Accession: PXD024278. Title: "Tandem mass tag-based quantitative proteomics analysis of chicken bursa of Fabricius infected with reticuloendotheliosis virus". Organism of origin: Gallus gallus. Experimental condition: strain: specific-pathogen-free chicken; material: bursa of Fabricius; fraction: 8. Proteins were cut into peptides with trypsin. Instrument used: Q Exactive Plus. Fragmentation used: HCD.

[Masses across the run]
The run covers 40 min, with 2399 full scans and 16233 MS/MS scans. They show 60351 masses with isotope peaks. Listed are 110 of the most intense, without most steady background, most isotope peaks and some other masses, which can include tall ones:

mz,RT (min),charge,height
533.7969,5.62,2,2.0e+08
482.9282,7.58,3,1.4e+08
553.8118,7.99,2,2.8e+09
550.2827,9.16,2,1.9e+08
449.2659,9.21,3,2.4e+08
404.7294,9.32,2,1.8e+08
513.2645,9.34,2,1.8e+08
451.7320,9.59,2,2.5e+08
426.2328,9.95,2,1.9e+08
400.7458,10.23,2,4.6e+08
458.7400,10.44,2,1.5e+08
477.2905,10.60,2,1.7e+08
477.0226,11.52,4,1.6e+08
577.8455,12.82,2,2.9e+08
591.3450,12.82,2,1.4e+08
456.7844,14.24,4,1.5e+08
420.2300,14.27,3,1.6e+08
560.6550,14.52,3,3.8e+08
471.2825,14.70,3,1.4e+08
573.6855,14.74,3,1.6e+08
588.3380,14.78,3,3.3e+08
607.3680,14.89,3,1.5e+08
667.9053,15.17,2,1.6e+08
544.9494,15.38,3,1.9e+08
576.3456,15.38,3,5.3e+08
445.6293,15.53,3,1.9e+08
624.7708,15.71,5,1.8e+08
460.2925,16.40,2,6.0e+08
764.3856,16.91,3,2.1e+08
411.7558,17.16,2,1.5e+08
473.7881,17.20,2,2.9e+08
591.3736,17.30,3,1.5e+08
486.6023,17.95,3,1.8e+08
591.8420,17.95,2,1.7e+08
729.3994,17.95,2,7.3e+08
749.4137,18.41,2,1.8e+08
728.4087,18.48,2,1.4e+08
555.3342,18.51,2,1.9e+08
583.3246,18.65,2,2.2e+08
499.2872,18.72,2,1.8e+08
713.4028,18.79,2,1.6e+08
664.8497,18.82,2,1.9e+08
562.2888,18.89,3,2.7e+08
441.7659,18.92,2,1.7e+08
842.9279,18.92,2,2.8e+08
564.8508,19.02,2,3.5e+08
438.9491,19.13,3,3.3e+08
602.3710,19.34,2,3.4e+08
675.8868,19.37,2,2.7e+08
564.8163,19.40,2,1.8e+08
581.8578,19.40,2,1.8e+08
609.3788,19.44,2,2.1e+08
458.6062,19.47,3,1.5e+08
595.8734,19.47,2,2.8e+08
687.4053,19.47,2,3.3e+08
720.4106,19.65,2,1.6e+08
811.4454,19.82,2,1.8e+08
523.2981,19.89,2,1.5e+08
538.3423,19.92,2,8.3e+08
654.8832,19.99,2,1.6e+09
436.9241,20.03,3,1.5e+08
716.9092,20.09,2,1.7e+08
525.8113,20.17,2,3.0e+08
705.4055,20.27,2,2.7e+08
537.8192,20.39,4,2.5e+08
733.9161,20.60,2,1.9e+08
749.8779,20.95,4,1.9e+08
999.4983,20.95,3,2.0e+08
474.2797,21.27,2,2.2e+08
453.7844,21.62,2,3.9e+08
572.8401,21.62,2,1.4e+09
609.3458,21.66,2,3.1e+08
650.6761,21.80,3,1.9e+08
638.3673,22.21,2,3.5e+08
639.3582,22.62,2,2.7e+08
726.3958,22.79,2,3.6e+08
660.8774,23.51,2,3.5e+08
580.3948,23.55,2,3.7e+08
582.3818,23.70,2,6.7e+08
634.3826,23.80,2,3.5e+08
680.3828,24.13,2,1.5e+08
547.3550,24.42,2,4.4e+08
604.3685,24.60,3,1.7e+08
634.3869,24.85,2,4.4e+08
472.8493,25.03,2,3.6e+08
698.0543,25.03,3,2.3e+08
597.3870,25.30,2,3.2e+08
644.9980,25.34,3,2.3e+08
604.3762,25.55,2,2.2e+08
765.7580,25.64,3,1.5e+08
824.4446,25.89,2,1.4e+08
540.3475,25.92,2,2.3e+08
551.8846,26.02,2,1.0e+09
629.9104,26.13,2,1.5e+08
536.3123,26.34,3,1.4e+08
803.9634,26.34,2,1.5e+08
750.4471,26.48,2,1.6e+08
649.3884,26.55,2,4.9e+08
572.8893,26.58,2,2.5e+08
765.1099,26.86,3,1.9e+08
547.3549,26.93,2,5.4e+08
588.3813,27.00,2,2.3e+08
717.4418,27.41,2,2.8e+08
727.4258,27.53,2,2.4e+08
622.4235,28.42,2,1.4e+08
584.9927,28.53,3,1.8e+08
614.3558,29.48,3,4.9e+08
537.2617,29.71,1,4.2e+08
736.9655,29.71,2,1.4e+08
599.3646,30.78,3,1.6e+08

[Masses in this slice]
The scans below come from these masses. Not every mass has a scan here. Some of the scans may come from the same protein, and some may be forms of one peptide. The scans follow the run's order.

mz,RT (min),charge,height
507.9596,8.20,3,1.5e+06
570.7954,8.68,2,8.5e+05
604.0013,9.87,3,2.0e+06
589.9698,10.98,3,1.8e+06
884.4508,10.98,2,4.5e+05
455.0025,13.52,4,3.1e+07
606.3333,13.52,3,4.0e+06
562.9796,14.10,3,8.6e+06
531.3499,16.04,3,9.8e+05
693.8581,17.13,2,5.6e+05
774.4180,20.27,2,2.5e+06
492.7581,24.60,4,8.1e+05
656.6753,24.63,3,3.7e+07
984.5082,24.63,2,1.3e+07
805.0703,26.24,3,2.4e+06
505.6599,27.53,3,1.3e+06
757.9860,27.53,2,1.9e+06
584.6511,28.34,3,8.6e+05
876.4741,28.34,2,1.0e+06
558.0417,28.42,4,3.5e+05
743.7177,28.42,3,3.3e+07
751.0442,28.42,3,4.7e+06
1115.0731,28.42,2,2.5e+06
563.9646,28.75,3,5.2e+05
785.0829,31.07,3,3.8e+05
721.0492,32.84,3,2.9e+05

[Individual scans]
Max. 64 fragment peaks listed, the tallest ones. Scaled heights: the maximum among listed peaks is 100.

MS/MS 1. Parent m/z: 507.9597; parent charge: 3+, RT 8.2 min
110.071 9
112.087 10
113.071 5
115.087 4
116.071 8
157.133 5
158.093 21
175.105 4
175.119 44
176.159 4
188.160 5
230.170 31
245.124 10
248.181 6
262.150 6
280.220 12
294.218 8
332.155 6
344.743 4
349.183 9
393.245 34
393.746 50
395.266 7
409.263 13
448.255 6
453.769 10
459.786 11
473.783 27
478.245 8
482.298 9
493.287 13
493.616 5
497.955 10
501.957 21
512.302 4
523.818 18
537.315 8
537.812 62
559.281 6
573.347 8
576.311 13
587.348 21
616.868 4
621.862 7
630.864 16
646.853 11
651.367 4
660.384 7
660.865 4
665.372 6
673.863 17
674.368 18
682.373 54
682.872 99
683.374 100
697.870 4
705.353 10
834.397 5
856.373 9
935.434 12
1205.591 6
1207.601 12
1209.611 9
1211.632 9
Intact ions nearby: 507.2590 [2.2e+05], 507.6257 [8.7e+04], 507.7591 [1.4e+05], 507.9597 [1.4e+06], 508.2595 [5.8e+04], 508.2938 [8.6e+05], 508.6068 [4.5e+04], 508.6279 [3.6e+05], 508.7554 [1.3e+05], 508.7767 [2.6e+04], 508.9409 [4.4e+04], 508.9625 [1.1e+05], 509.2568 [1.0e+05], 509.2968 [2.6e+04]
First choice: [TMT6plex]-K[TMT6plex]TEEQVSSR
Match probability: 0.99
Source protein: CCAAT/enhancer-binding protein zeta (RCJMB04_24e3, Q5ZIQ7)
Peak labels:
imm R-NH3 112.087
y1-NH3 158.093
y1 175.119
whole tag 230.170
y2-NH3 245.124
y2 262.150
b1^2+ 294.218
y3-NH3 332.155
b2^2+ 344.743
y3 349.183
b3^2+ 409.263
y4 448.255
b4^2+ 473.783
parent-H2O^3+ 501.957
b5^2+ 537.812
y5-NH3 559.281
y5 576.311
b6^2+ 587.348
b7-H2O^2+ 621.862
b7^2+ 630.864
b8-H2O^2+ 665.372
y6 705.353
y7 834.397
y8 935.434

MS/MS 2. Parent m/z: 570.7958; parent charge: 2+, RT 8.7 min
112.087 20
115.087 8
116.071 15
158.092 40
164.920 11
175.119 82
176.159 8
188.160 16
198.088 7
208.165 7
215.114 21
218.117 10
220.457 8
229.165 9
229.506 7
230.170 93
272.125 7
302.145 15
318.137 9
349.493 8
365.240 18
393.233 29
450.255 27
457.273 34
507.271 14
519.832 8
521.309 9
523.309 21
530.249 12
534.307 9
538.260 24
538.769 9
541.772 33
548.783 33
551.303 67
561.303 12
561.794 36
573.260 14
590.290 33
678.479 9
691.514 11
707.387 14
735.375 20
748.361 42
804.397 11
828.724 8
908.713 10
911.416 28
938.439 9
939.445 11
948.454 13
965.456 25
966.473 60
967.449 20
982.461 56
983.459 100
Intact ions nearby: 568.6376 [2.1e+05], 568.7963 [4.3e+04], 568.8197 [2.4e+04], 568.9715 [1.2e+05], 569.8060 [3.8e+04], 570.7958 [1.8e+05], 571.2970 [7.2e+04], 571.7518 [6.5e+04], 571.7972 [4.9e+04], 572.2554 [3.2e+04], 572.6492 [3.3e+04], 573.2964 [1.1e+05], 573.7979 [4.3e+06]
First choice: [TMT6plex]-YGTPSSSGR
Match probability: 0.55
Source protein: Sodium/hydrogen exchanger (SLC9A7, A0A8V0XBB4), if the peptide is right
Peak labels:
imm R-NH3 112.087
y1-NH3 158.092
y1 175.119
y2-NH3 215.114
whole tag 230.170
int PSS 272.125
y3-NH3 302.145
a1 365.240
b1 393.233
b2 450.255
a3 523.309
b3 551.303
parent-H2O^2+ 561.794
y6-NH3 573.260
y6 590.290
y8 748.361
b8-H2O 948.454
b8 966.473

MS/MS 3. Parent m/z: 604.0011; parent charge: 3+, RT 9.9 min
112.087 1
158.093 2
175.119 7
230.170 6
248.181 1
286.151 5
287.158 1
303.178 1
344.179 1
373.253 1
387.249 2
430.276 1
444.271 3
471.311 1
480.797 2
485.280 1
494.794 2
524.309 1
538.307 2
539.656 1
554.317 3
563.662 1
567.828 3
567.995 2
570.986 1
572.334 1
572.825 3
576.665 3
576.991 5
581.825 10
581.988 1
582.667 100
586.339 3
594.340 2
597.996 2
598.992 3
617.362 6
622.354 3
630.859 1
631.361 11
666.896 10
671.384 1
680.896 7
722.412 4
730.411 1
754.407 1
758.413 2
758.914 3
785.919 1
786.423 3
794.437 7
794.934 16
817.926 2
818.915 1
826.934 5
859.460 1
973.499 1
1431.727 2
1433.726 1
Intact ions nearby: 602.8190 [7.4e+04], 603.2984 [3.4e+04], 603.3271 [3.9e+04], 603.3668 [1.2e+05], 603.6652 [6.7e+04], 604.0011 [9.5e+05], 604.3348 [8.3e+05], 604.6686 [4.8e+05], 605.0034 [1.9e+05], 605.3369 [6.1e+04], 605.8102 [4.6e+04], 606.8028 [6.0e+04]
First choice: [TMT6plex]-GK[TMT6plex]ENTSSVVM[Oxidation]QR
Match probability: 0.99
Source protein: CCAAT/enhancer-binding protein zeta (RCJMB04_24e3, Q5ZIQ7)
Peak labels:
imm R-NH3 112.087
y1-NH3 158.093
y1 175.119
whole tag 230.170
y2-NH3 286.151
y2 303.178
b3^2+ 387.249
b4^2+ 444.271
y4-CH4SO 485.280
b5^2+ 494.794
b6^2+ 538.307
b7-H2O^2+ 572.825
b7^2+ 581.825
parent-CH4SO^3+ 582.667
parent-H2O^3+ 597.996
b8-H2O^2+ 622.354
b8^2+ 631.361
y6-CH4SO 671.384
b9^2+ 680.896
b10^2+ 754.407
y7-CH4SO 758.413
y8-CH4SO 859.460
y9-CH4SO 973.499

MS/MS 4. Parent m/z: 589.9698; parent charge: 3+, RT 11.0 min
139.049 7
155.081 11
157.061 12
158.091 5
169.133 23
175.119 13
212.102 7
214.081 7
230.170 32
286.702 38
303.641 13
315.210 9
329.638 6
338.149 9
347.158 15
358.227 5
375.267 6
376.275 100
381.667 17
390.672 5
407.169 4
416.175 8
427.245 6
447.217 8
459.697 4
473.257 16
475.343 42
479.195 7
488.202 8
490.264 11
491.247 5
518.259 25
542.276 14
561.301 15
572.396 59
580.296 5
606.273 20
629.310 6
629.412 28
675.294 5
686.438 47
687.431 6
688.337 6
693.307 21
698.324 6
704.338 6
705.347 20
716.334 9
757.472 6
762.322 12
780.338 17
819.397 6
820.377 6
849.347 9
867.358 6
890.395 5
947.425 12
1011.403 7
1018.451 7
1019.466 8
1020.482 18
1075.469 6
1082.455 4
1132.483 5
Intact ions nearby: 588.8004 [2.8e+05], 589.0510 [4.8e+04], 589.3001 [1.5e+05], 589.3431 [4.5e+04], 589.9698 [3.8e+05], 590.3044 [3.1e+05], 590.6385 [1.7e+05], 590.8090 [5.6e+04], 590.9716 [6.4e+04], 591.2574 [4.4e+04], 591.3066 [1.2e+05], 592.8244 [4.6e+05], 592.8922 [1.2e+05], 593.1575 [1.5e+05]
First choice: [TMT6plex]-M[Oxidation]NDSSSSGAGGPVK[TMT6plex]
Match probability: 0.99
Source protein: small monomeric GTPase (RAB8B, A0A8V0ZXW3)
Peak labels:
int GP 155.081
int GGP 212.102
whole tag 230.170
y3^2+ 286.702
y4^2+ 315.210
y1 376.275
y2 475.343
b2 491.247
b3-CH4SO 542.276
y3 572.396
b3 606.273
b4-CH4SO 629.310
y4 629.412
b4-H2O 675.294
y5 686.438
b4 693.307
y6 757.472
b5-H2O 762.322
b5 780.338
b8-CH4SO 947.425
b9 1082.455

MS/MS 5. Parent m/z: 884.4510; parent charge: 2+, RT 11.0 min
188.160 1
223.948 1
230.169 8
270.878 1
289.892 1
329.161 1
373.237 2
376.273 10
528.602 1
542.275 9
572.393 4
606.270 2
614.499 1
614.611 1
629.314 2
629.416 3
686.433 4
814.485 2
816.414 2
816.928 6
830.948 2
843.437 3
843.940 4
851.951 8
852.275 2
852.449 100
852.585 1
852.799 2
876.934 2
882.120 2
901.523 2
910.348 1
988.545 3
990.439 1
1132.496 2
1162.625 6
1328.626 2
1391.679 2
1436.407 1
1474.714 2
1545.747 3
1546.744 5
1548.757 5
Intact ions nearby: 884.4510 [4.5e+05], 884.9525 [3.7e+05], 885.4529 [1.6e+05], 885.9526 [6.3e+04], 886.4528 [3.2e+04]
Same neutral mass as scan 4, in a different charge state and at about the same time. The peaks in common include scan 4's b3, y1, y3, y4 and y5.
First choice: [TMT6plex]-M[Oxidation]NDSSSSGAGGPVK[TMT6plex]
Match probability: 0.99
Source protein: small monomeric GTPase (RAB8B, A0A8V0ZXW3)
Peak labels:
whole tag 230.169
y1 376.273
b3-CH4SO 542.275
y3 572.393
b3 606.270
y4 629.416
y5 686.433
y7 814.485
parent-CH4SO^2+ 852.449
y8 901.523
y9 988.545
b11-CH4SO 1132.496
y11 1162.625
y13 1391.679

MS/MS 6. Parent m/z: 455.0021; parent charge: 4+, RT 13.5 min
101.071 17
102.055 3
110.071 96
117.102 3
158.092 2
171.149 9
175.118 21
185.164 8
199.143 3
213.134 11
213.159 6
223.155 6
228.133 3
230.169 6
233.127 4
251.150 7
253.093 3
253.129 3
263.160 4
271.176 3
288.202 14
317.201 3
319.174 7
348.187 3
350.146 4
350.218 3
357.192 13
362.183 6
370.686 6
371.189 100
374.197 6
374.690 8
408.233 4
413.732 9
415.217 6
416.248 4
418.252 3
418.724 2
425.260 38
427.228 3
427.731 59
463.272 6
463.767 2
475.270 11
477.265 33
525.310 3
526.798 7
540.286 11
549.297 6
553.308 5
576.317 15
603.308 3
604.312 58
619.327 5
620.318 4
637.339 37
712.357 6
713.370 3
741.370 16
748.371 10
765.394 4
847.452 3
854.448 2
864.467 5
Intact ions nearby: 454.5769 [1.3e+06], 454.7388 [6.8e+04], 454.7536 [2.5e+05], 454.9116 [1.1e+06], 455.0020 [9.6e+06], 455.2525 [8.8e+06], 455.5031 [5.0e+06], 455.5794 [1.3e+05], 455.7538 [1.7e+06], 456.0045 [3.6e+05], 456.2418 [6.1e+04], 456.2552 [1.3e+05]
First choice: [TMT6plex]-STGEHLVVQPDHIR
Match probability: 0.99
Source protein: Phosphoinositide 3-kinase adapter protein 1 (PIK3AP1, Q9DDT2)
Peak labels:
imm Q 101.071
imm E 102.055
imm H 110.071
y1-NH3 158.092
int VV-CO 171.149
y1 175.118
int LV-CO 185.164
int VV 199.143
y3^2+ 213.134
int LV 213.159
int HL-CO 223.155
int VQ 228.133
whole tag 230.169
int HL 251.150
int DH 253.093
y2-NH3 271.176
y2 288.202
b1 317.201
y5^2+ 319.174
int PDH 350.146
int HLV 350.218
b5-H2O^2+ 362.183
b5^2+ 371.189
y6-H2O^2+ 374.197
y6-NH3^2+ 374.690
y3-NH3 408.233
b2 418.252
b6-H2O^2+ 418.724
y3 425.260
b6^2+ 427.731
b3 475.270
b7^2+ 477.265
b8^2+ 526.798
y4 540.286
a4 576.317
b4 604.312
y5-H2O 619.327
y5-NH3 620.318
y5 637.339
a5 713.370
b5 741.370
y6-NH3 748.371
y6 765.394
b6 854.448
y7 864.467

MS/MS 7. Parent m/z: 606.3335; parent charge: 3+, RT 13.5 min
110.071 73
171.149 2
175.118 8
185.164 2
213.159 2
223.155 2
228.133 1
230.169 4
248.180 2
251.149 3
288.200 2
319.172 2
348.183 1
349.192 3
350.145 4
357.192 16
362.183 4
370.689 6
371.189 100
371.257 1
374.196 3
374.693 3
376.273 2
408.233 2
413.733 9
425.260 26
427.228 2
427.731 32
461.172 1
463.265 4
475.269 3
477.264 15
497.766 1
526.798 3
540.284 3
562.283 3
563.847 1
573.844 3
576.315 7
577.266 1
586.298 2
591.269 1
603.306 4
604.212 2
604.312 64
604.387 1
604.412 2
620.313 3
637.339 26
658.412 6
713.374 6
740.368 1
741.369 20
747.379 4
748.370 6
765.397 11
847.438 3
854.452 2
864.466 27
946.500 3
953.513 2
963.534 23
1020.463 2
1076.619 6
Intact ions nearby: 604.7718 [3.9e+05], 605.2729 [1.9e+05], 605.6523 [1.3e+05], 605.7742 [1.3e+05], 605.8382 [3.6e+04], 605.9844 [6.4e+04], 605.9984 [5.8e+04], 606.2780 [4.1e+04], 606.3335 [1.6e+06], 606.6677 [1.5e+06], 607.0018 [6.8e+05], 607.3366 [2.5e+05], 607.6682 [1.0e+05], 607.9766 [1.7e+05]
Same neutral mass as scan 6, in a different charge state and at about the same time. Shared peaks include that scan's y1, y2, y3, y4, y5, y5^2+, y6 and y7.
First choice: [TMT6plex]-STGEHLVVQPDHIR
Match probability: 0.99
Source protein: Phosphoinositide 3-kinase adapter protein 1 (PIK3AP1, Q9DDT2)
Peak labels:
imm H 110.071
y1 175.118
int LV-CO 185.164
int LV 213.159
int HL-CO 223.155
int VQ 228.133
whole tag 230.169
int HL 251.149
y2 288.200
y5^2+ 319.172
int PDH 350.145
b5-H2O^2+ 362.183
b5^2+ 371.189
y6-H2O^2+ 374.196
y6-NH3^2+ 374.693
y3-NH3 408.233
y3 425.260
b6^2+ 427.731
b3 475.269
b7^2+ 477.264
b8^2+ 526.798
y4 540.284
a4 576.315
b4-H2O 586.298
b4 604.312
y5-NH3 620.313
y5 637.339
a5 713.374
b5 741.369
y6-H2O 747.379
y6-NH3 748.370
y6 765.397
y7-NH3 847.438
b6 854.452
y7 864.466
y8-NH3 946.500
b7 953.513
y8 963.534
y9 1076.619

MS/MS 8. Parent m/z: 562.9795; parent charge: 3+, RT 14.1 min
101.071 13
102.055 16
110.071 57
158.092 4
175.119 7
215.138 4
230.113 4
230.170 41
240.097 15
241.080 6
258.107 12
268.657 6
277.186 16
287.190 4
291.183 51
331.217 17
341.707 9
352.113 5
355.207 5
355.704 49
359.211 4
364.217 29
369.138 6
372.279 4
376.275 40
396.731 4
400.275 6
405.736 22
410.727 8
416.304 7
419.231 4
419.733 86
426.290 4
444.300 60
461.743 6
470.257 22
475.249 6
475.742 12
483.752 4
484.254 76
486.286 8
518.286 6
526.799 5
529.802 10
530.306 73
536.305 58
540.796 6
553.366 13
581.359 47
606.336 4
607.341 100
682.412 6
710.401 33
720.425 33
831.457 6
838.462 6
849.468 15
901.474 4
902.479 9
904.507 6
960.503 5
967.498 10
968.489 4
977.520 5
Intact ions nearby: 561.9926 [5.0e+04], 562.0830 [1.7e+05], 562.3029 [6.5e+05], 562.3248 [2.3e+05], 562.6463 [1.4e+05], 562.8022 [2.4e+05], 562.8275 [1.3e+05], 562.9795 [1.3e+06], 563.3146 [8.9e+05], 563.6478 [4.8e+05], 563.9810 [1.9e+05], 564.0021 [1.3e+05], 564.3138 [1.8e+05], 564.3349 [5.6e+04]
First choice: [TMT6plex]-TLHEQEIAC[Carbamidomethyl]K[TMT6plex]
Match probability: 0.99
Source protein: procollagen galactosyltransferase (COLGALT1, A0A8V1AI52)
Peak labels:
imm Q 101.071
imm E 102.055
imm H 110.071
int EQ-CO 230.113
whole tag 230.170
int EQ-H2O 240.097
int EQ 258.107
y2^2+ 268.657
b3^2+ 291.183
b1 331.217
b4^2+ 355.704
y1 376.275
b5-H2O^2+ 410.727
a2 416.304
b5^2+ 419.733
b2-H2O 426.290
b2 444.300
b6-H2O^2+ 475.249
b6-NH3^2+ 475.742
b6^2+ 484.254
y2 536.305
b7^2+ 540.796
a3 553.366
b3 581.359
y3 607.341
b4 710.401
y4 720.425
y5-H2O 831.457
b5 838.462
y5 849.468
y6-NH3 960.503
b6 967.498
y6 977.520

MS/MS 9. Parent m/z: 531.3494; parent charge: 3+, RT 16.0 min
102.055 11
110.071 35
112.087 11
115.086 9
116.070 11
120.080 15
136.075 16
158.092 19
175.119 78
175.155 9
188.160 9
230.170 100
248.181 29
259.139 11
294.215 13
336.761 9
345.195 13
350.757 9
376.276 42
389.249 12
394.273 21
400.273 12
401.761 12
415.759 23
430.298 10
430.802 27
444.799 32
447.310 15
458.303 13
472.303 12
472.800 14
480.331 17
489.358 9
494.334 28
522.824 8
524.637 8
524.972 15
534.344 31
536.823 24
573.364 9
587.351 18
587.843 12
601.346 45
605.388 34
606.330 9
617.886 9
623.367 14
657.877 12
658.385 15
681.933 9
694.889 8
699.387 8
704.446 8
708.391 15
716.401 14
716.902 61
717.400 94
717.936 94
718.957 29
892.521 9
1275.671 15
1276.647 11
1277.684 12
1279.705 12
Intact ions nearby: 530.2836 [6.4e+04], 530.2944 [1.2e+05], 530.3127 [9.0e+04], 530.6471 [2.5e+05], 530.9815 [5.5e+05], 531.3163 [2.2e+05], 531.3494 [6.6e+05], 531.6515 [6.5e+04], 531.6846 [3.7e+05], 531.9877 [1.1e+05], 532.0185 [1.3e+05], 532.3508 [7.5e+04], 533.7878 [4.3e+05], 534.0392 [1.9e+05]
First choice: [TMT6plex]-K[TMT6plex]LSTVASAK[TMT6plex]
Match probability: 0.99
Source protein: Serine/threonine-protein kinase haspin (GSG2, A0A8V1AM12)
Peak labels:
whole tag 230.170
b1^2+ 294.215
b2^2+ 350.757
y1 376.276
b3^2+ 394.273
b4^2+ 444.799
y2 447.310
b5^2+ 494.334
y3 534.344
b7^2+ 573.364
y4 605.388
y5 704.446
y7 892.521

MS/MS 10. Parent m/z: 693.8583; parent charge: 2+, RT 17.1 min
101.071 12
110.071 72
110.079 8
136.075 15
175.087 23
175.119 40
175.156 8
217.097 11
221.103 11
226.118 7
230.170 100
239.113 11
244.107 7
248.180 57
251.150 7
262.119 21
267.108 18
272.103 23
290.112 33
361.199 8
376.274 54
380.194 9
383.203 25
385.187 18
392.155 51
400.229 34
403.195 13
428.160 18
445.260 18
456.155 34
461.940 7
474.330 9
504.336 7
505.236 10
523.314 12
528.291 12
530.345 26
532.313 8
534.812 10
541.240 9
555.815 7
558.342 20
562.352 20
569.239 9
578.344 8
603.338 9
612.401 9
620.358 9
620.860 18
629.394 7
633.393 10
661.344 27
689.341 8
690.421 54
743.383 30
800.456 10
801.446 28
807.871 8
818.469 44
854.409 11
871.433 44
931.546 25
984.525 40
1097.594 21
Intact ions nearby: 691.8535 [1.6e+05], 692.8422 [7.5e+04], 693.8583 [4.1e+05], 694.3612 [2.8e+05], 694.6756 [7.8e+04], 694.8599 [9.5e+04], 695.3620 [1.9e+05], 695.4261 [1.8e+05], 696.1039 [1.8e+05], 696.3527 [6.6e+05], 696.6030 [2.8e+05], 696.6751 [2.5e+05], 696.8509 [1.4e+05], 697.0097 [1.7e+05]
First choice: [Acetyl]-M[Oxidation]EHIQGAWK[TMT6plex]
Match probability: 0.99
Source protein: RAF proto-oncogene serine/threonine-protein kinase (RAF1, P05625)
Peak labels:
imm Q 101.071
imm H 110.071
whole tag 230.170
y1 376.274
int EHI 380.194
b3-CH4SO 392.155
a3 428.160
b3 456.155
y7^2+ 534.812
a4 541.240
y2 562.352
b4 569.239
y3 633.393
y4 690.421
y5-NH3 801.446
y5 818.469
y6 931.546

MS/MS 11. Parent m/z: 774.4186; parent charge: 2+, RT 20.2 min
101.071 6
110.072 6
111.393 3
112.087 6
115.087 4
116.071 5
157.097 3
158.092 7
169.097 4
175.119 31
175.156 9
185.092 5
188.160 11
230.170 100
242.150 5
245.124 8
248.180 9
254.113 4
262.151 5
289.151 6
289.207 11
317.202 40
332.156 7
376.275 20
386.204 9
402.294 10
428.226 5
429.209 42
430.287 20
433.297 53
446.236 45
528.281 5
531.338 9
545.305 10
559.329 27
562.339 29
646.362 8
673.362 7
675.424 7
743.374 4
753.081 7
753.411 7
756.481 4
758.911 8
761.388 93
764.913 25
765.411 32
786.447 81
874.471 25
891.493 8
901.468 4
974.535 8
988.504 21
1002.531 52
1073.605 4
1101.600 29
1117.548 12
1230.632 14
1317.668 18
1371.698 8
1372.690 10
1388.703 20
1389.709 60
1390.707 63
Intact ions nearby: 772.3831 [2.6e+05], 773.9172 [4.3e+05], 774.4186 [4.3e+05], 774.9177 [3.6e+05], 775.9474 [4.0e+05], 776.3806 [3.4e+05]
First choice: [TMT6plex]-SLESDLQVPSSR at M+1
Match probability: 0.99
Source protein: SLAIN motif-containing protein-like (LOC100859468, A0A8V0YHX2)
Peak labels:
imm Q 101.071
imm R-NH3 112.087
int PS-CO 157.097
y1-NH3 158.092
y1 175.119
int PS 185.092
whole tag 230.170
int LQ 242.150
y2-NH3 245.124
y2 262.151
a1 289.207
b1 317.202
y3-NH3 332.156
a2 402.294
y4-H2O 428.226
y4-NH3 429.209
b2 430.287
y4 446.236
y5-NH3 528.281
a3 531.338
y5 545.305
b3 559.329
b4 646.362
y6 673.362
b5-H2O 743.374
b5 761.388
parent-H2O^2+ 764.913
parent-NH3^2+ 765.411
y7 786.447
b6 874.471
y8 901.468
a7 974.535
y9 988.504
b7 1002.531
a8 1073.605
b8 1101.600
y10 1117.548
y11 1230.632

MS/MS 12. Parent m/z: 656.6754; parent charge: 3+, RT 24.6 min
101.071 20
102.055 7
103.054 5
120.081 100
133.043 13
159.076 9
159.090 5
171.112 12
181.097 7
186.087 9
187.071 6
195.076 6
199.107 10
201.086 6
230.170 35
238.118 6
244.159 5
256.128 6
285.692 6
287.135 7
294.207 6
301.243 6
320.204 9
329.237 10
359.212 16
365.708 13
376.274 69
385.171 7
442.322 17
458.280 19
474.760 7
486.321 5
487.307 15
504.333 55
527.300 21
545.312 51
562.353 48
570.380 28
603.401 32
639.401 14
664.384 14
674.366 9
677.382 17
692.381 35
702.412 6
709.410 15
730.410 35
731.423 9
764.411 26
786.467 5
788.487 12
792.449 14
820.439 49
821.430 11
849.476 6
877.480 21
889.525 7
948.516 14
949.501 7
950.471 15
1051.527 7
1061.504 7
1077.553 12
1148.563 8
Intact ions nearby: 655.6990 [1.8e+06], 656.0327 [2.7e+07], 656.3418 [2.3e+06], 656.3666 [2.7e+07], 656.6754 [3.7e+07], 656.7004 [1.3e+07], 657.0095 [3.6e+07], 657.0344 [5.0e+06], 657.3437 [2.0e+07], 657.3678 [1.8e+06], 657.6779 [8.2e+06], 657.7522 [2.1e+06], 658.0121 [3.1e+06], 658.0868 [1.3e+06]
First choice: [TMT6plex]-EVSFQPTGESDWK[TMT6plex]
Match probability: 0.99
Source protein: Complement component 1 Q subcomponent-binding protein, mitochondrial (C1QBP, A0A8V1AMS0)
Peak labels:
imm Q 101.071
imm E 102.055
imm F 120.081
int TG 159.076
imm W 159.090
int PT-CO 171.112
int PT-H2O 181.097
int GE 187.071
int PT 199.107
whole tag 230.170
int PTG-H2O 238.118
int PTG 256.128
b1 359.212
y1 376.274
int PTGE 385.171
b2 458.280
b3-H2O 527.300
b3 545.312
y2 562.353
a4 664.384
b4-H2O 674.366
y3 677.382
b4 692.381
y4 764.411
b5 820.439
y6 950.471
y7 1051.527

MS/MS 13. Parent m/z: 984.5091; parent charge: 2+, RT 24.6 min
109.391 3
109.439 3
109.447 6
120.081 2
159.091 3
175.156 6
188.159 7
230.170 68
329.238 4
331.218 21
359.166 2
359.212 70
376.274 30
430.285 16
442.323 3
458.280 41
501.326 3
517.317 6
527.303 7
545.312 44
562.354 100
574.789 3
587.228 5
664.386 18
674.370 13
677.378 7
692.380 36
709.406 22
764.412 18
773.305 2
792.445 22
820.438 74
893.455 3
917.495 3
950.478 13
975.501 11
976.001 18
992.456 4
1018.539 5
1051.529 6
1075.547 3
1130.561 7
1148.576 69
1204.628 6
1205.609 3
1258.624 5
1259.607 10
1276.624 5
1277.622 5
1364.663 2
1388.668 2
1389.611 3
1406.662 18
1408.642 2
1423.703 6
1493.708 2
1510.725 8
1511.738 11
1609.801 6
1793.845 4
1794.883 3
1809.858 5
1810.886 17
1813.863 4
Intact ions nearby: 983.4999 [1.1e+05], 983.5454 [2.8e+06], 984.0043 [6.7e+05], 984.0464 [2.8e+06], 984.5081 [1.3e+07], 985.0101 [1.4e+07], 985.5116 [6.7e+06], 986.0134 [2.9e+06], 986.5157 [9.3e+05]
The same neutral mass as scan 12, in a different charge state and at about the same time. Shared peaks include scan 12's b4, b5, y1, y2, y3, y4, y6 and y7.
First choice: [TMT6plex]-EVSFQPTGESDWK[TMT6plex]
Match probability: 0.99
Source protein: Complement component 1 Q subcomponent-binding protein, mitochondrial (C1QBP, A0A8V1AMS0)
Peak labels:
imm F 120.081
imm W 159.091
whole tag 230.170
a1 331.218
b1 359.212
y1 376.274
a2 430.285
b2 458.280
a3 517.317
b3-H2O 527.303
b3 545.312
y2 562.354
y8^2+ 574.789
int PTGESD 587.228
a4 664.386
b4-H2O 674.370
y3 677.378
b4 692.380
y4 764.412
a5 792.445
b5 820.438
y5 893.455
b6 917.495
y6 950.478
parent-H2O^2+ 975.501
parent-NH3^2+ 976.001
b7 1018.539
y7 1051.529
y8-H2O 1130.561
y8 1148.576
y9-H2O 1258.624
y9-NH3 1259.607
y9 1276.624
y9 isotope 1277.622
b11 1406.662
y10 1423.703
y11-NH3 1493.708
y11 1510.725
y11 isotope 1511.738
y12 1609.801

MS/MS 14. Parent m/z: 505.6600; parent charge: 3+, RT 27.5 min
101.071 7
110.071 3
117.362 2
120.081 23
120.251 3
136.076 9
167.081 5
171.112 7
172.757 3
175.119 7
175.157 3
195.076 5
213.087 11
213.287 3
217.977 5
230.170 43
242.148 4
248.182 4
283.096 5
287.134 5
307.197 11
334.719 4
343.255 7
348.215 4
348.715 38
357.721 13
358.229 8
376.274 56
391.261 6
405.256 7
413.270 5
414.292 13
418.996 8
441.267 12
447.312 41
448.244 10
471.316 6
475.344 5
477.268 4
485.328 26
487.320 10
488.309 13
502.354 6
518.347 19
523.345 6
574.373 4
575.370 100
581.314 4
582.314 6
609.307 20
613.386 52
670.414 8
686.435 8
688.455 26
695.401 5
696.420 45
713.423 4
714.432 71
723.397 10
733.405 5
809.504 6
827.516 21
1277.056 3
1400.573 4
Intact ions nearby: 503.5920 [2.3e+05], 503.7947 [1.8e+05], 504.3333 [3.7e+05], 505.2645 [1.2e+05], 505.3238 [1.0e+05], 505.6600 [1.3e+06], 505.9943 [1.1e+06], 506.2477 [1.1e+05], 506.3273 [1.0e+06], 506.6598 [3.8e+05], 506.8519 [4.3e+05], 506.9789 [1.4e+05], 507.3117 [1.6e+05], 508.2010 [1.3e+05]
First choice: [TMT6plex]-IAAQTLLGAAK[TMT6plex]
Match probability: 0.99
Source protein: Pyrroline-5-carboxylate reductase (PYCRL, A0A8V0Y326)
Peak labels:
imm Q 101.071
int LG 171.112
whole tag 230.170
int LGA 242.148
b1 343.255
y1 376.274
b2 414.292
y2 447.312
b3 485.328
y3 518.347
y4 575.370
b4 613.386
a5 686.435
y5 688.455
b5-H2O 696.420
b5 714.432
b6-H2O 809.504
b6 827.516

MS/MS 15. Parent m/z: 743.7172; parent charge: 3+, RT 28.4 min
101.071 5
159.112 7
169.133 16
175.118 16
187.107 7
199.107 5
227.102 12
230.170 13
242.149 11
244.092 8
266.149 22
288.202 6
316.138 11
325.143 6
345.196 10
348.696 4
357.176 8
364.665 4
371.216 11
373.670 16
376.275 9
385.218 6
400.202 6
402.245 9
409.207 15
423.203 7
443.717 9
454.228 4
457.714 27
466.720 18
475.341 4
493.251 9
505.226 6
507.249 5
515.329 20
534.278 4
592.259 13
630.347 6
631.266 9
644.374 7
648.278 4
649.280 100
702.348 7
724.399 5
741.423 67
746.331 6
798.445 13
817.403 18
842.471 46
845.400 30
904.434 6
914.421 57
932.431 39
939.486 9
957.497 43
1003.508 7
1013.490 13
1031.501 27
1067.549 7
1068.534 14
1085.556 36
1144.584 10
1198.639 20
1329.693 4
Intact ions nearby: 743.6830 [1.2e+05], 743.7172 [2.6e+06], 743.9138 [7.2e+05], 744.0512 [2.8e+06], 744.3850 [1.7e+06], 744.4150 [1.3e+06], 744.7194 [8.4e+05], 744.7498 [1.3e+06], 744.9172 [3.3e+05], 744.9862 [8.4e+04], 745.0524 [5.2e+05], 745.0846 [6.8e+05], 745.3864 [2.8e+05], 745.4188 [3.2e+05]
First choice: [TMT6plex]-DC[Carbamidomethyl]SGPVSVLQDTPEINLR
Match probability: 0.99
Source protein: Cathelicidin-2 (CATHL2, Q2IAL7)
Peak labels:
imm Q 101.071
int VS-CO 159.112
y1 175.118
int VS 187.107
int TP 199.107
int PE 227.102
whole tag 230.170
int LQ 242.149
int QD 244.092
y2 288.202
b1 345.196
int LQD 357.176
y6^2+ 371.216
y3-NH3 385.218
y3 402.245
int PEIN 454.228
b2 505.226
y4 515.329
y9-H2O^2+ 534.278
b3 592.259
b4-H2O 631.266
y5 644.374
b4 649.280
y6-NH3 724.399
y6 741.423
b5 746.331
a6 817.403
y7 842.471
b6 845.400
a7 904.434
b7-H2O 914.421
b7 932.431
y8-H2O 939.486
y8 957.497
a8 1003.508
b8-H2O 1013.490
b8 1031.501
y9-H2O 1067.549
y9-NH3 1068.534
y9 1085.556
b9 1144.584
y10 1198.639

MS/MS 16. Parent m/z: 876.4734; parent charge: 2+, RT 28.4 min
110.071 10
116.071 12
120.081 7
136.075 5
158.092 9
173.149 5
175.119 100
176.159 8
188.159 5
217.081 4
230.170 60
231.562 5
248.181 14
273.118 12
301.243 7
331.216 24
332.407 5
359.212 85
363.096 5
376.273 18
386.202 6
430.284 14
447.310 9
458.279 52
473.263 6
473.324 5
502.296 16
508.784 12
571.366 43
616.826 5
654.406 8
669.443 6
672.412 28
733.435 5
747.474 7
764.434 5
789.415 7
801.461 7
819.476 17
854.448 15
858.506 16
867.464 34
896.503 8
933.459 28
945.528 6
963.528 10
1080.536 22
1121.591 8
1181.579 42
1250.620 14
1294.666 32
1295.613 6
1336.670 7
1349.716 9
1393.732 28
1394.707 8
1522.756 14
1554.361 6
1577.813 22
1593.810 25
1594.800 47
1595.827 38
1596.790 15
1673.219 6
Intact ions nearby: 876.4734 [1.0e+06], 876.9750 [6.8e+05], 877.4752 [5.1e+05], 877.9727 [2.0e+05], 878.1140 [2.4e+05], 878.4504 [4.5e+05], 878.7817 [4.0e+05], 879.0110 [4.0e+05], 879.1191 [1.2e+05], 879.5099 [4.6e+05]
First choice: [TMT6plex]-EVLTFGSASEVLDR
Match probability: 0.99
Source protein: Serine/threonine-protein kinase haspin (GSG2, A0A8V1AM12)
Peak labels:
imm F 120.081
y1-NH3 158.092
y1 175.119
int SE 217.081
whole tag 230.170
y2-NH3 273.118
a1 331.216
b1 359.212
y3-NH3 386.202
a2 430.284
b2 458.279
y4 502.296
b3 571.366
b4-H2O 654.406
b4 672.412
y7 789.415
b5-H2O 801.461
b5 819.476
b6-H2O 858.506
parent-H2O^2+ 867.464
y9 933.459
b7-H2O 945.528
b7 963.528
y10 1080.536
b9 1121.591
y11 1181.579
y12 1294.666
b11 1349.716
y13 1393.732
b13 1577.813

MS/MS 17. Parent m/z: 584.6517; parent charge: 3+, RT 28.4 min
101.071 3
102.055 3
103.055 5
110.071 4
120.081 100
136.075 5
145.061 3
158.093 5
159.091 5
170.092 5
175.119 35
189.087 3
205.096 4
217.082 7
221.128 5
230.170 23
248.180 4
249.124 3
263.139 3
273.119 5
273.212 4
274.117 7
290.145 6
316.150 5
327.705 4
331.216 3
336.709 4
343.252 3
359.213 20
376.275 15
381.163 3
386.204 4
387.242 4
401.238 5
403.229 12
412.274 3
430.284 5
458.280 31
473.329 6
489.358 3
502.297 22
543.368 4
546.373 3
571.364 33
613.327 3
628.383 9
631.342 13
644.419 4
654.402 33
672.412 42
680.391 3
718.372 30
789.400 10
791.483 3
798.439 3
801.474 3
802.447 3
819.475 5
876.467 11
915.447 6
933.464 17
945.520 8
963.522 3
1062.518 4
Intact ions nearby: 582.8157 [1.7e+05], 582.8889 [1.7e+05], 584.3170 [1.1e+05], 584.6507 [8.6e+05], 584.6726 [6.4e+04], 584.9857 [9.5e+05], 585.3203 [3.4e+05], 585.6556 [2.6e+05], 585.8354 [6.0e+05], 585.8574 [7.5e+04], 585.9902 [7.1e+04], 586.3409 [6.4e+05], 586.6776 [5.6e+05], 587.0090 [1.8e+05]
Same neutral mass as scan 16, at another charge and at about the same time. Recurring here: that scan's b1, b2, b3, b4, b5, y1, y4 and y9.
First choice: [TMT6plex]-EVLTFGSASEVLDR
Match probability: 0.99
Source protein: Serine/threonine-protein kinase haspin (GSG2, A0A8V1AM12)
Peak labels:
imm E 102.055
imm F 120.081
int GS 145.061
y1-NH3 158.093
y1 175.119
int SE-CO 189.087
int FG 205.096
int SE 217.082
int TF-CO 221.128
whole tag 230.170
int TF 249.124
y2-NH3 273.119
y2 290.145
int SEV 316.150
a1 331.216
b1 359.213
y3-NH3 386.204
y3 403.229
a2 430.284
b2 458.280
y4 502.297
a3 543.368
b3 571.364
y5-H2O 613.327
y5 631.342
a4 644.419
b4-H2O 654.402
b4 672.412
y6 718.372
a5 791.483
b5-H2O 801.474
b5 819.475
parent^2+ 876.467
y9-H2O 915.447
y9 933.464
b7-H2O 945.520
y10-H2O 1062.518

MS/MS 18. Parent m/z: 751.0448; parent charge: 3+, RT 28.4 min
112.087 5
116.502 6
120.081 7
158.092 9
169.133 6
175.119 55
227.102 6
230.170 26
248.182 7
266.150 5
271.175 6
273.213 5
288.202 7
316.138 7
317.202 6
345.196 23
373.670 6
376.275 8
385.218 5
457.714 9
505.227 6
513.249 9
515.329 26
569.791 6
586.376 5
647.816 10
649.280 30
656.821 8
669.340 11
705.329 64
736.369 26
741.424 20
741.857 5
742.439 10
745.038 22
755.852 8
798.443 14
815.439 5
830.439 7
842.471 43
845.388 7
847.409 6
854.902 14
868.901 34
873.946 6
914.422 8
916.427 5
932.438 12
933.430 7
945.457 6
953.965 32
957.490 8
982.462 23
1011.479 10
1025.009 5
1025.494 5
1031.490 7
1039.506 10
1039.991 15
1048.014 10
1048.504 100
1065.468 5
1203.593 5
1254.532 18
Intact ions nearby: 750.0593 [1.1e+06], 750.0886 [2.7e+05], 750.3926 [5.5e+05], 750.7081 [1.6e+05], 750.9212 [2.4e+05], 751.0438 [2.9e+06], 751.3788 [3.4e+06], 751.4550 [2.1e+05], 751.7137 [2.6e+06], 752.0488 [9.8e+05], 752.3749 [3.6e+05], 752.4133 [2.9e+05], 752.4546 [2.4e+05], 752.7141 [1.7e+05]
Against scan 15, this peptide measures about 21.98 Da heavier. Recurring here: that scan's b4, b7, b8, y1, y2, y4, y6 and y7.
First choice: [TMT6plex]-DC[Carbamidomethyl]SGPVSVLQDTPEINLR with a sodium ion in place of a proton (+21.982 Da); the site is not settled
Match probability: 0.90
Source protein: Cathelicidin-2 (CATHL2, Q2IAL7)
Peak labels:
imm R-NH3 112.087
y1-NH3 158.092
y1 175.119
whole tag 230.170
y2-NH3 271.175
y2 288.202
a1 317.202
b1 345.196
y3-NH3 385.218
b2 505.227
y4 515.329
b4 649.280
y6 741.424
parent-H2O^3+ 745.038
y15^2+ 830.439
y7 842.471
y16^2+ 873.946
b7-H2O 914.422
b7 932.438
y17-NH3^2+ 945.457
y17^2+ 953.965
b8 1031.490
y10-NH3 1203.593

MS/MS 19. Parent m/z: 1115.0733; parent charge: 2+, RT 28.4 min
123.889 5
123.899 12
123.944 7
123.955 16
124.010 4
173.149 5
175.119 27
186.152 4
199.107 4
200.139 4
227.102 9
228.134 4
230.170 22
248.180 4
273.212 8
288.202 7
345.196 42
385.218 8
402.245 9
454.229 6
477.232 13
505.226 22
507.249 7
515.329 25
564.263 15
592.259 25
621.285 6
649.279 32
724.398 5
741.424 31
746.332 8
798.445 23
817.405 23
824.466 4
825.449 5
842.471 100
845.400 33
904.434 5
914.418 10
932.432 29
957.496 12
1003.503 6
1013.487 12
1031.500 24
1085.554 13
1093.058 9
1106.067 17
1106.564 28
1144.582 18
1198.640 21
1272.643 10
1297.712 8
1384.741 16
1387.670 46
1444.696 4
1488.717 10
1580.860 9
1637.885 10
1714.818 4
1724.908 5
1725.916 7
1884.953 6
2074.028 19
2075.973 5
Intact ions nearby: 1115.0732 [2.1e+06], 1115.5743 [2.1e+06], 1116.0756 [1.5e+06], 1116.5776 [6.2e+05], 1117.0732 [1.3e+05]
The same neutral mass as scan 15, at another charge and at about the same time. Recurring here: that scan's y2, y3, y4, y6, y7, y8, y9 and y10.
First choice: [TMT6plex]-DC[Carbamidomethyl]SGPVSVLQDTPEINLR
Match probability: 0.99
Source protein: Cathelicidin-2 (CATHL2, Q2IAL7)
Peak labels:
y1 175.119
int TP 199.107
int IN-CO 200.139
int PE 227.102
int IN 228.134
whole tag 230.170
y2 288.202
b1 345.196
y3-NH3 385.218
y3 402.245
int PEIN 454.229
a2 477.232
b2 505.226
y4 515.329
a3 564.263
b3 592.259
a4 621.285
b4 649.279
y6-NH3 724.398
y6 741.424
b5 746.332
a6 817.405
y7-H2O 824.466
y7-NH3 825.449
y7 842.471
b6 845.400
a7 904.434
b7-H2O 914.418
b7 932.432
y8 957.496
a8 1003.503
b8-H2O 1013.487
b8 1031.500
y9 1085.554
parent-H2O^2+ 1106.067
parent-NH3^2+ 1106.564
b9 1144.582
y10 1198.640
b10 1272.643
y11 1297.712
y12 1384.741
b11 1387.670
b12 1488.717
y14 1580.860
y15 1637.885
b14 1714.818
y16 1724.908
y16 isotope 1725.916
y17 1884.953

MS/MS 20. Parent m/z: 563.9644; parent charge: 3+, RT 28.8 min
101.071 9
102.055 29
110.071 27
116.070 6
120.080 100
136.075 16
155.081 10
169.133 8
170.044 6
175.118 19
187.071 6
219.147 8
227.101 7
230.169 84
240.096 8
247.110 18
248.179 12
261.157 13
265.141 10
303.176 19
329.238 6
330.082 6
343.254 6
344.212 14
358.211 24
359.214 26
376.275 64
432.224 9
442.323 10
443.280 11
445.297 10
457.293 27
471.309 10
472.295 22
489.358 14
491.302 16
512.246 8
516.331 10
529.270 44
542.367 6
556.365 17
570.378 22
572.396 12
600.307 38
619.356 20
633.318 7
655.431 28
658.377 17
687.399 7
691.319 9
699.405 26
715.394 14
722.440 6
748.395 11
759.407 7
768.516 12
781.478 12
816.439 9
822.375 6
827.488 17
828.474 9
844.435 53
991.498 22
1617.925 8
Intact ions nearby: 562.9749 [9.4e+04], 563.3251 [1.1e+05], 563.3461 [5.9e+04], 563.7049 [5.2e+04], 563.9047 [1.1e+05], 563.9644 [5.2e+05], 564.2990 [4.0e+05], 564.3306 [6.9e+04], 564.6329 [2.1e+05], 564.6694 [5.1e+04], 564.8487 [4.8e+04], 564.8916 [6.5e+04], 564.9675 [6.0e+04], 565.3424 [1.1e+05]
First choice: [TMT6plex]-ELWGEFVAPEQR
Match probability: 0.99
Source protein: Protein O-mannose kinase (POMK, Q5F349)
Peak labels:
imm Q 101.071
imm E 102.055
imm F 120.080
y1 175.118
whole tag 230.169
y4^2+ 265.141
y2 303.176
b1 359.214
b2 472.295
y4-NH3 512.246
y4 529.270
y5 600.307
b3 658.377
a4 687.399
b4 715.394
a5 816.439
b5 844.435
b6 991.498

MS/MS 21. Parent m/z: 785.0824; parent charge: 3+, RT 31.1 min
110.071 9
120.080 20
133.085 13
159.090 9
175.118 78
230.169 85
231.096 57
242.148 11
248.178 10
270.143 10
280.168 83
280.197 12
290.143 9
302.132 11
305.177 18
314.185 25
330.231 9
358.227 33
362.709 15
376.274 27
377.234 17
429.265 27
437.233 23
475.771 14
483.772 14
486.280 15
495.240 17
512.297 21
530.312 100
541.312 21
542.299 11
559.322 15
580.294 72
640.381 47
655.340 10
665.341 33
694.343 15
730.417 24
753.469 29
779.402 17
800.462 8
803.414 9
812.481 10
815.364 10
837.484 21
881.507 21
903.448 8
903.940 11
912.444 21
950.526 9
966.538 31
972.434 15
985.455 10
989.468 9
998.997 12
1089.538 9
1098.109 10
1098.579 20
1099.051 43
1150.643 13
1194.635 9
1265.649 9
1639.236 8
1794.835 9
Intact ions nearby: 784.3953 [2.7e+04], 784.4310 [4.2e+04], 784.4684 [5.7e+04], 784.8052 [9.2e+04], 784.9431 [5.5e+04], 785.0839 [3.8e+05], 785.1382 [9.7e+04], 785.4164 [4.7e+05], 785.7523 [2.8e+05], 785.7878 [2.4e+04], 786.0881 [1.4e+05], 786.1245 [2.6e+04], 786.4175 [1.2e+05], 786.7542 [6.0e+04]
First choice: [TMT6plex]-QATPPIELDAVWEDIRDR
Match probability: 0.99
Source protein: Pre-mRNA-processing factor 40 homolog A (Q90YB6)
Peak labels:
imm W 159.090
y1 175.118
whole tag 230.169
int ATP 270.143
y4^2+ 280.168
y2 290.143
a1 330.231
b1 358.227
b2 429.265
y7^2+ 495.240
b3-H2O 512.297
b3 530.312
y4-H2O 541.312
y4-NH3 542.299
y4 559.322
y9^2+ 580.294
y11^2+ 694.343
parent-NH3^3+ 779.402
b6 837.484
y15-H2O^2+ 903.448
y15-NH3^2+ 903.940
b7 966.538
y7-NH3 972.434
y7 989.468
b9 1194.635

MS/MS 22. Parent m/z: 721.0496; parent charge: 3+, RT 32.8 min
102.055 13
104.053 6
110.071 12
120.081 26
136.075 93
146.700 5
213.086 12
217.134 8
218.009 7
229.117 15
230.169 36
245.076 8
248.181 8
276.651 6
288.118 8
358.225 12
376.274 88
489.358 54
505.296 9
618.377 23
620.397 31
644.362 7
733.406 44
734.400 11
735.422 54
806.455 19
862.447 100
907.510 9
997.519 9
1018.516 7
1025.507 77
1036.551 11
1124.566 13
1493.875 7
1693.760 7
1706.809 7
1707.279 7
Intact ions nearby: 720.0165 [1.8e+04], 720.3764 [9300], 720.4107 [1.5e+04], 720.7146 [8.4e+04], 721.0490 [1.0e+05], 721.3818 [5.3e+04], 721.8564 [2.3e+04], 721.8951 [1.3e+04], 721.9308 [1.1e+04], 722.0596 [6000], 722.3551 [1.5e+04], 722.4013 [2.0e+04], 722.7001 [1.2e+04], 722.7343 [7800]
First choice: [TMT6plex]-QFIDEYVETADMLK[TMT6plex] at M+1
Match probability: 0.99
Source protein: Phosphoinositide 3-kinase adapter protein 1 (PIK3AP1, Q9DDT2)
Peak labels:
imm E 102.055
imm M 104.053
imm F 120.081
imm Y 136.075
int ID 229.117
whole tag 230.169
int DE 245.076
int TAD 288.118
b1 358.225
y1 376.274
y2 489.358
b2 505.296
b3 618.377
y3 620.397
b4 733.406
y4 735.422
y5 806.455
b5 862.447
y6 907.510
a6 997.519
b6 1025.507
y7 1036.551
b7 1124.566

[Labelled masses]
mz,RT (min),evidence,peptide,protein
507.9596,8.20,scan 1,[TMT6plex]-K[TMT6plex]TEEQVSSR,CCAAT/enhancer-binding protein zeta (Q5ZIQ7)
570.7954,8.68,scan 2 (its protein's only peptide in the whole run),[TMT6plex]-YGTPSSSGR (uncertain),"SLC9A7, if the peptide is right (rests on one peptide)"
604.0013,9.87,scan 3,[TMT6plex]-GK[TMT6plex]ENTSSVVM[Oxidation]QR,CCAAT/enhancer-binding protein zeta (Q5ZIQ7)
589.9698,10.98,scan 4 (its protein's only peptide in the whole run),[TMT6plex]-M[Oxidation]NDSSSSGAGGPVK[TMT6plex],RAB8B (rests on one peptide)
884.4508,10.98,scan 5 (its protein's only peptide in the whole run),[TMT6plex]-M[Oxidation]NDSSSSGAGGPVK[TMT6plex],RAB8B (rests on one peptide)
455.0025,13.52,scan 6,[TMT6plex]-STGEHLVVQPDHIR,PIK3AP1
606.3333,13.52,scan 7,[TMT6plex]-STGEHLVVQPDHIR,PIK3AP1
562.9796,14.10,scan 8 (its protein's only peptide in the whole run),[TMT6plex]-TLHEQEIAC[Carbamidomethyl]K[TMT6plex],COLGALT1 (rests on one peptide)
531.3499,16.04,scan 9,[TMT6plex]-K[TMT6plex]LSTVASAK[TMT6plex],GSG2
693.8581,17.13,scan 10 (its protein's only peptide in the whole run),[Acetyl]-M[Oxidation]EHIQGAWK[TMT6plex],RAF1 (rests on one peptide)
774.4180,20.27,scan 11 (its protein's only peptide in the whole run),[TMT6plex]-SLESDLQVPSSR at M+1,SLAIN motif-containing protein-like (A0A8V0YHX2) (rests on one peptide)
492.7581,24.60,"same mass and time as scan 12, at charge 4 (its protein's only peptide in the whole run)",[TMT6plex]-EVSFQPTGESDWK[TMT6plex],C1QBP (rests on one peptide)
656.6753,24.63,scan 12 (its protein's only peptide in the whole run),[TMT6plex]-EVSFQPTGESDWK[TMT6plex],C1QBP (rests on one peptide)
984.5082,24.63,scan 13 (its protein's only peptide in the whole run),[TMT6plex]-EVSFQPTGESDWK[TMT6plex],C1QBP (rests on one peptide)
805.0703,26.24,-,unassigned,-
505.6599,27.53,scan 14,[TMT6plex]-IAAQTLLGAAK[TMT6plex],PYCRL
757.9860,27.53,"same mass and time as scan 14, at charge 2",[TMT6plex]-IAAQTLLGAAK[TMT6plex],PYCRL
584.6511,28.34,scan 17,[TMT6plex]-EVLTFGSASEVLDR,GSG2
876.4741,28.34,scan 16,[TMT6plex]-EVLTFGSASEVLDR,GSG2
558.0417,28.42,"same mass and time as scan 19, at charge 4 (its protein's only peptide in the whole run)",[TMT6plex]-DC[Carbamidomethyl]SGPVSVLQDTPEINLR,CATHL2 (rests on one peptide)
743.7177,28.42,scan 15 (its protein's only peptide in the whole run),[TMT6plex]-DC[Carbamidomethyl]SGPVSVLQDTPEINLR,CATHL2 (rests on one peptide)
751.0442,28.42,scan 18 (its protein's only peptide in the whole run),[TMT6plex]-DC[Carbamidomethyl]SGPVSVLQDTPEINLR with a sodium ion in place of a proton (+21.982 Da); the site is not settled,CATHL2 (rests on one peptide)
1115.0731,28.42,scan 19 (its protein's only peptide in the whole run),[TMT6plex]-DC[Carbamidomethyl]SGPVSVLQDTPEINLR,CATHL2 (rests on one peptide)
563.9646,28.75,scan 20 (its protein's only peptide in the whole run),[TMT6plex]-ELWGEFVAPEQR,POMK (rests on one peptide)
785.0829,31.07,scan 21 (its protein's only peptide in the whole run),[TMT6plex]-QATPPIELDAVWEDIRDR,Pre-mRNA-processing factor 40 homolog A (Q90YB6) (rests on one peptide)
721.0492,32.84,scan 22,[TMT6plex]-QFIDEYVETADMLK[TMT6plex] at M+1,PIK3AP1

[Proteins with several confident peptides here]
- Scans 1 and 3: 2 peptides of CCAAT/enhancer-binding protein zeta (RCJMB04_24e3, Q5ZIQ7). These scans cover residues 152-160 and 785-796 of its 1076 residues.
- Scans 6, 7 and 22: 2 peptides of Phosphoinositide 3-kinase adapter protein 1 (PIK3AP1, Q9DDT2). These scans cover residues 178-191 and 393-406 of its 800 residues.
- Scans 9, 16 and 17: 2 peptides of Serine/threonine-protein kinase haspin (GSG2, A0A8V1AM12). These scans cover residues 572-580 and 734-747 of its 752 residues.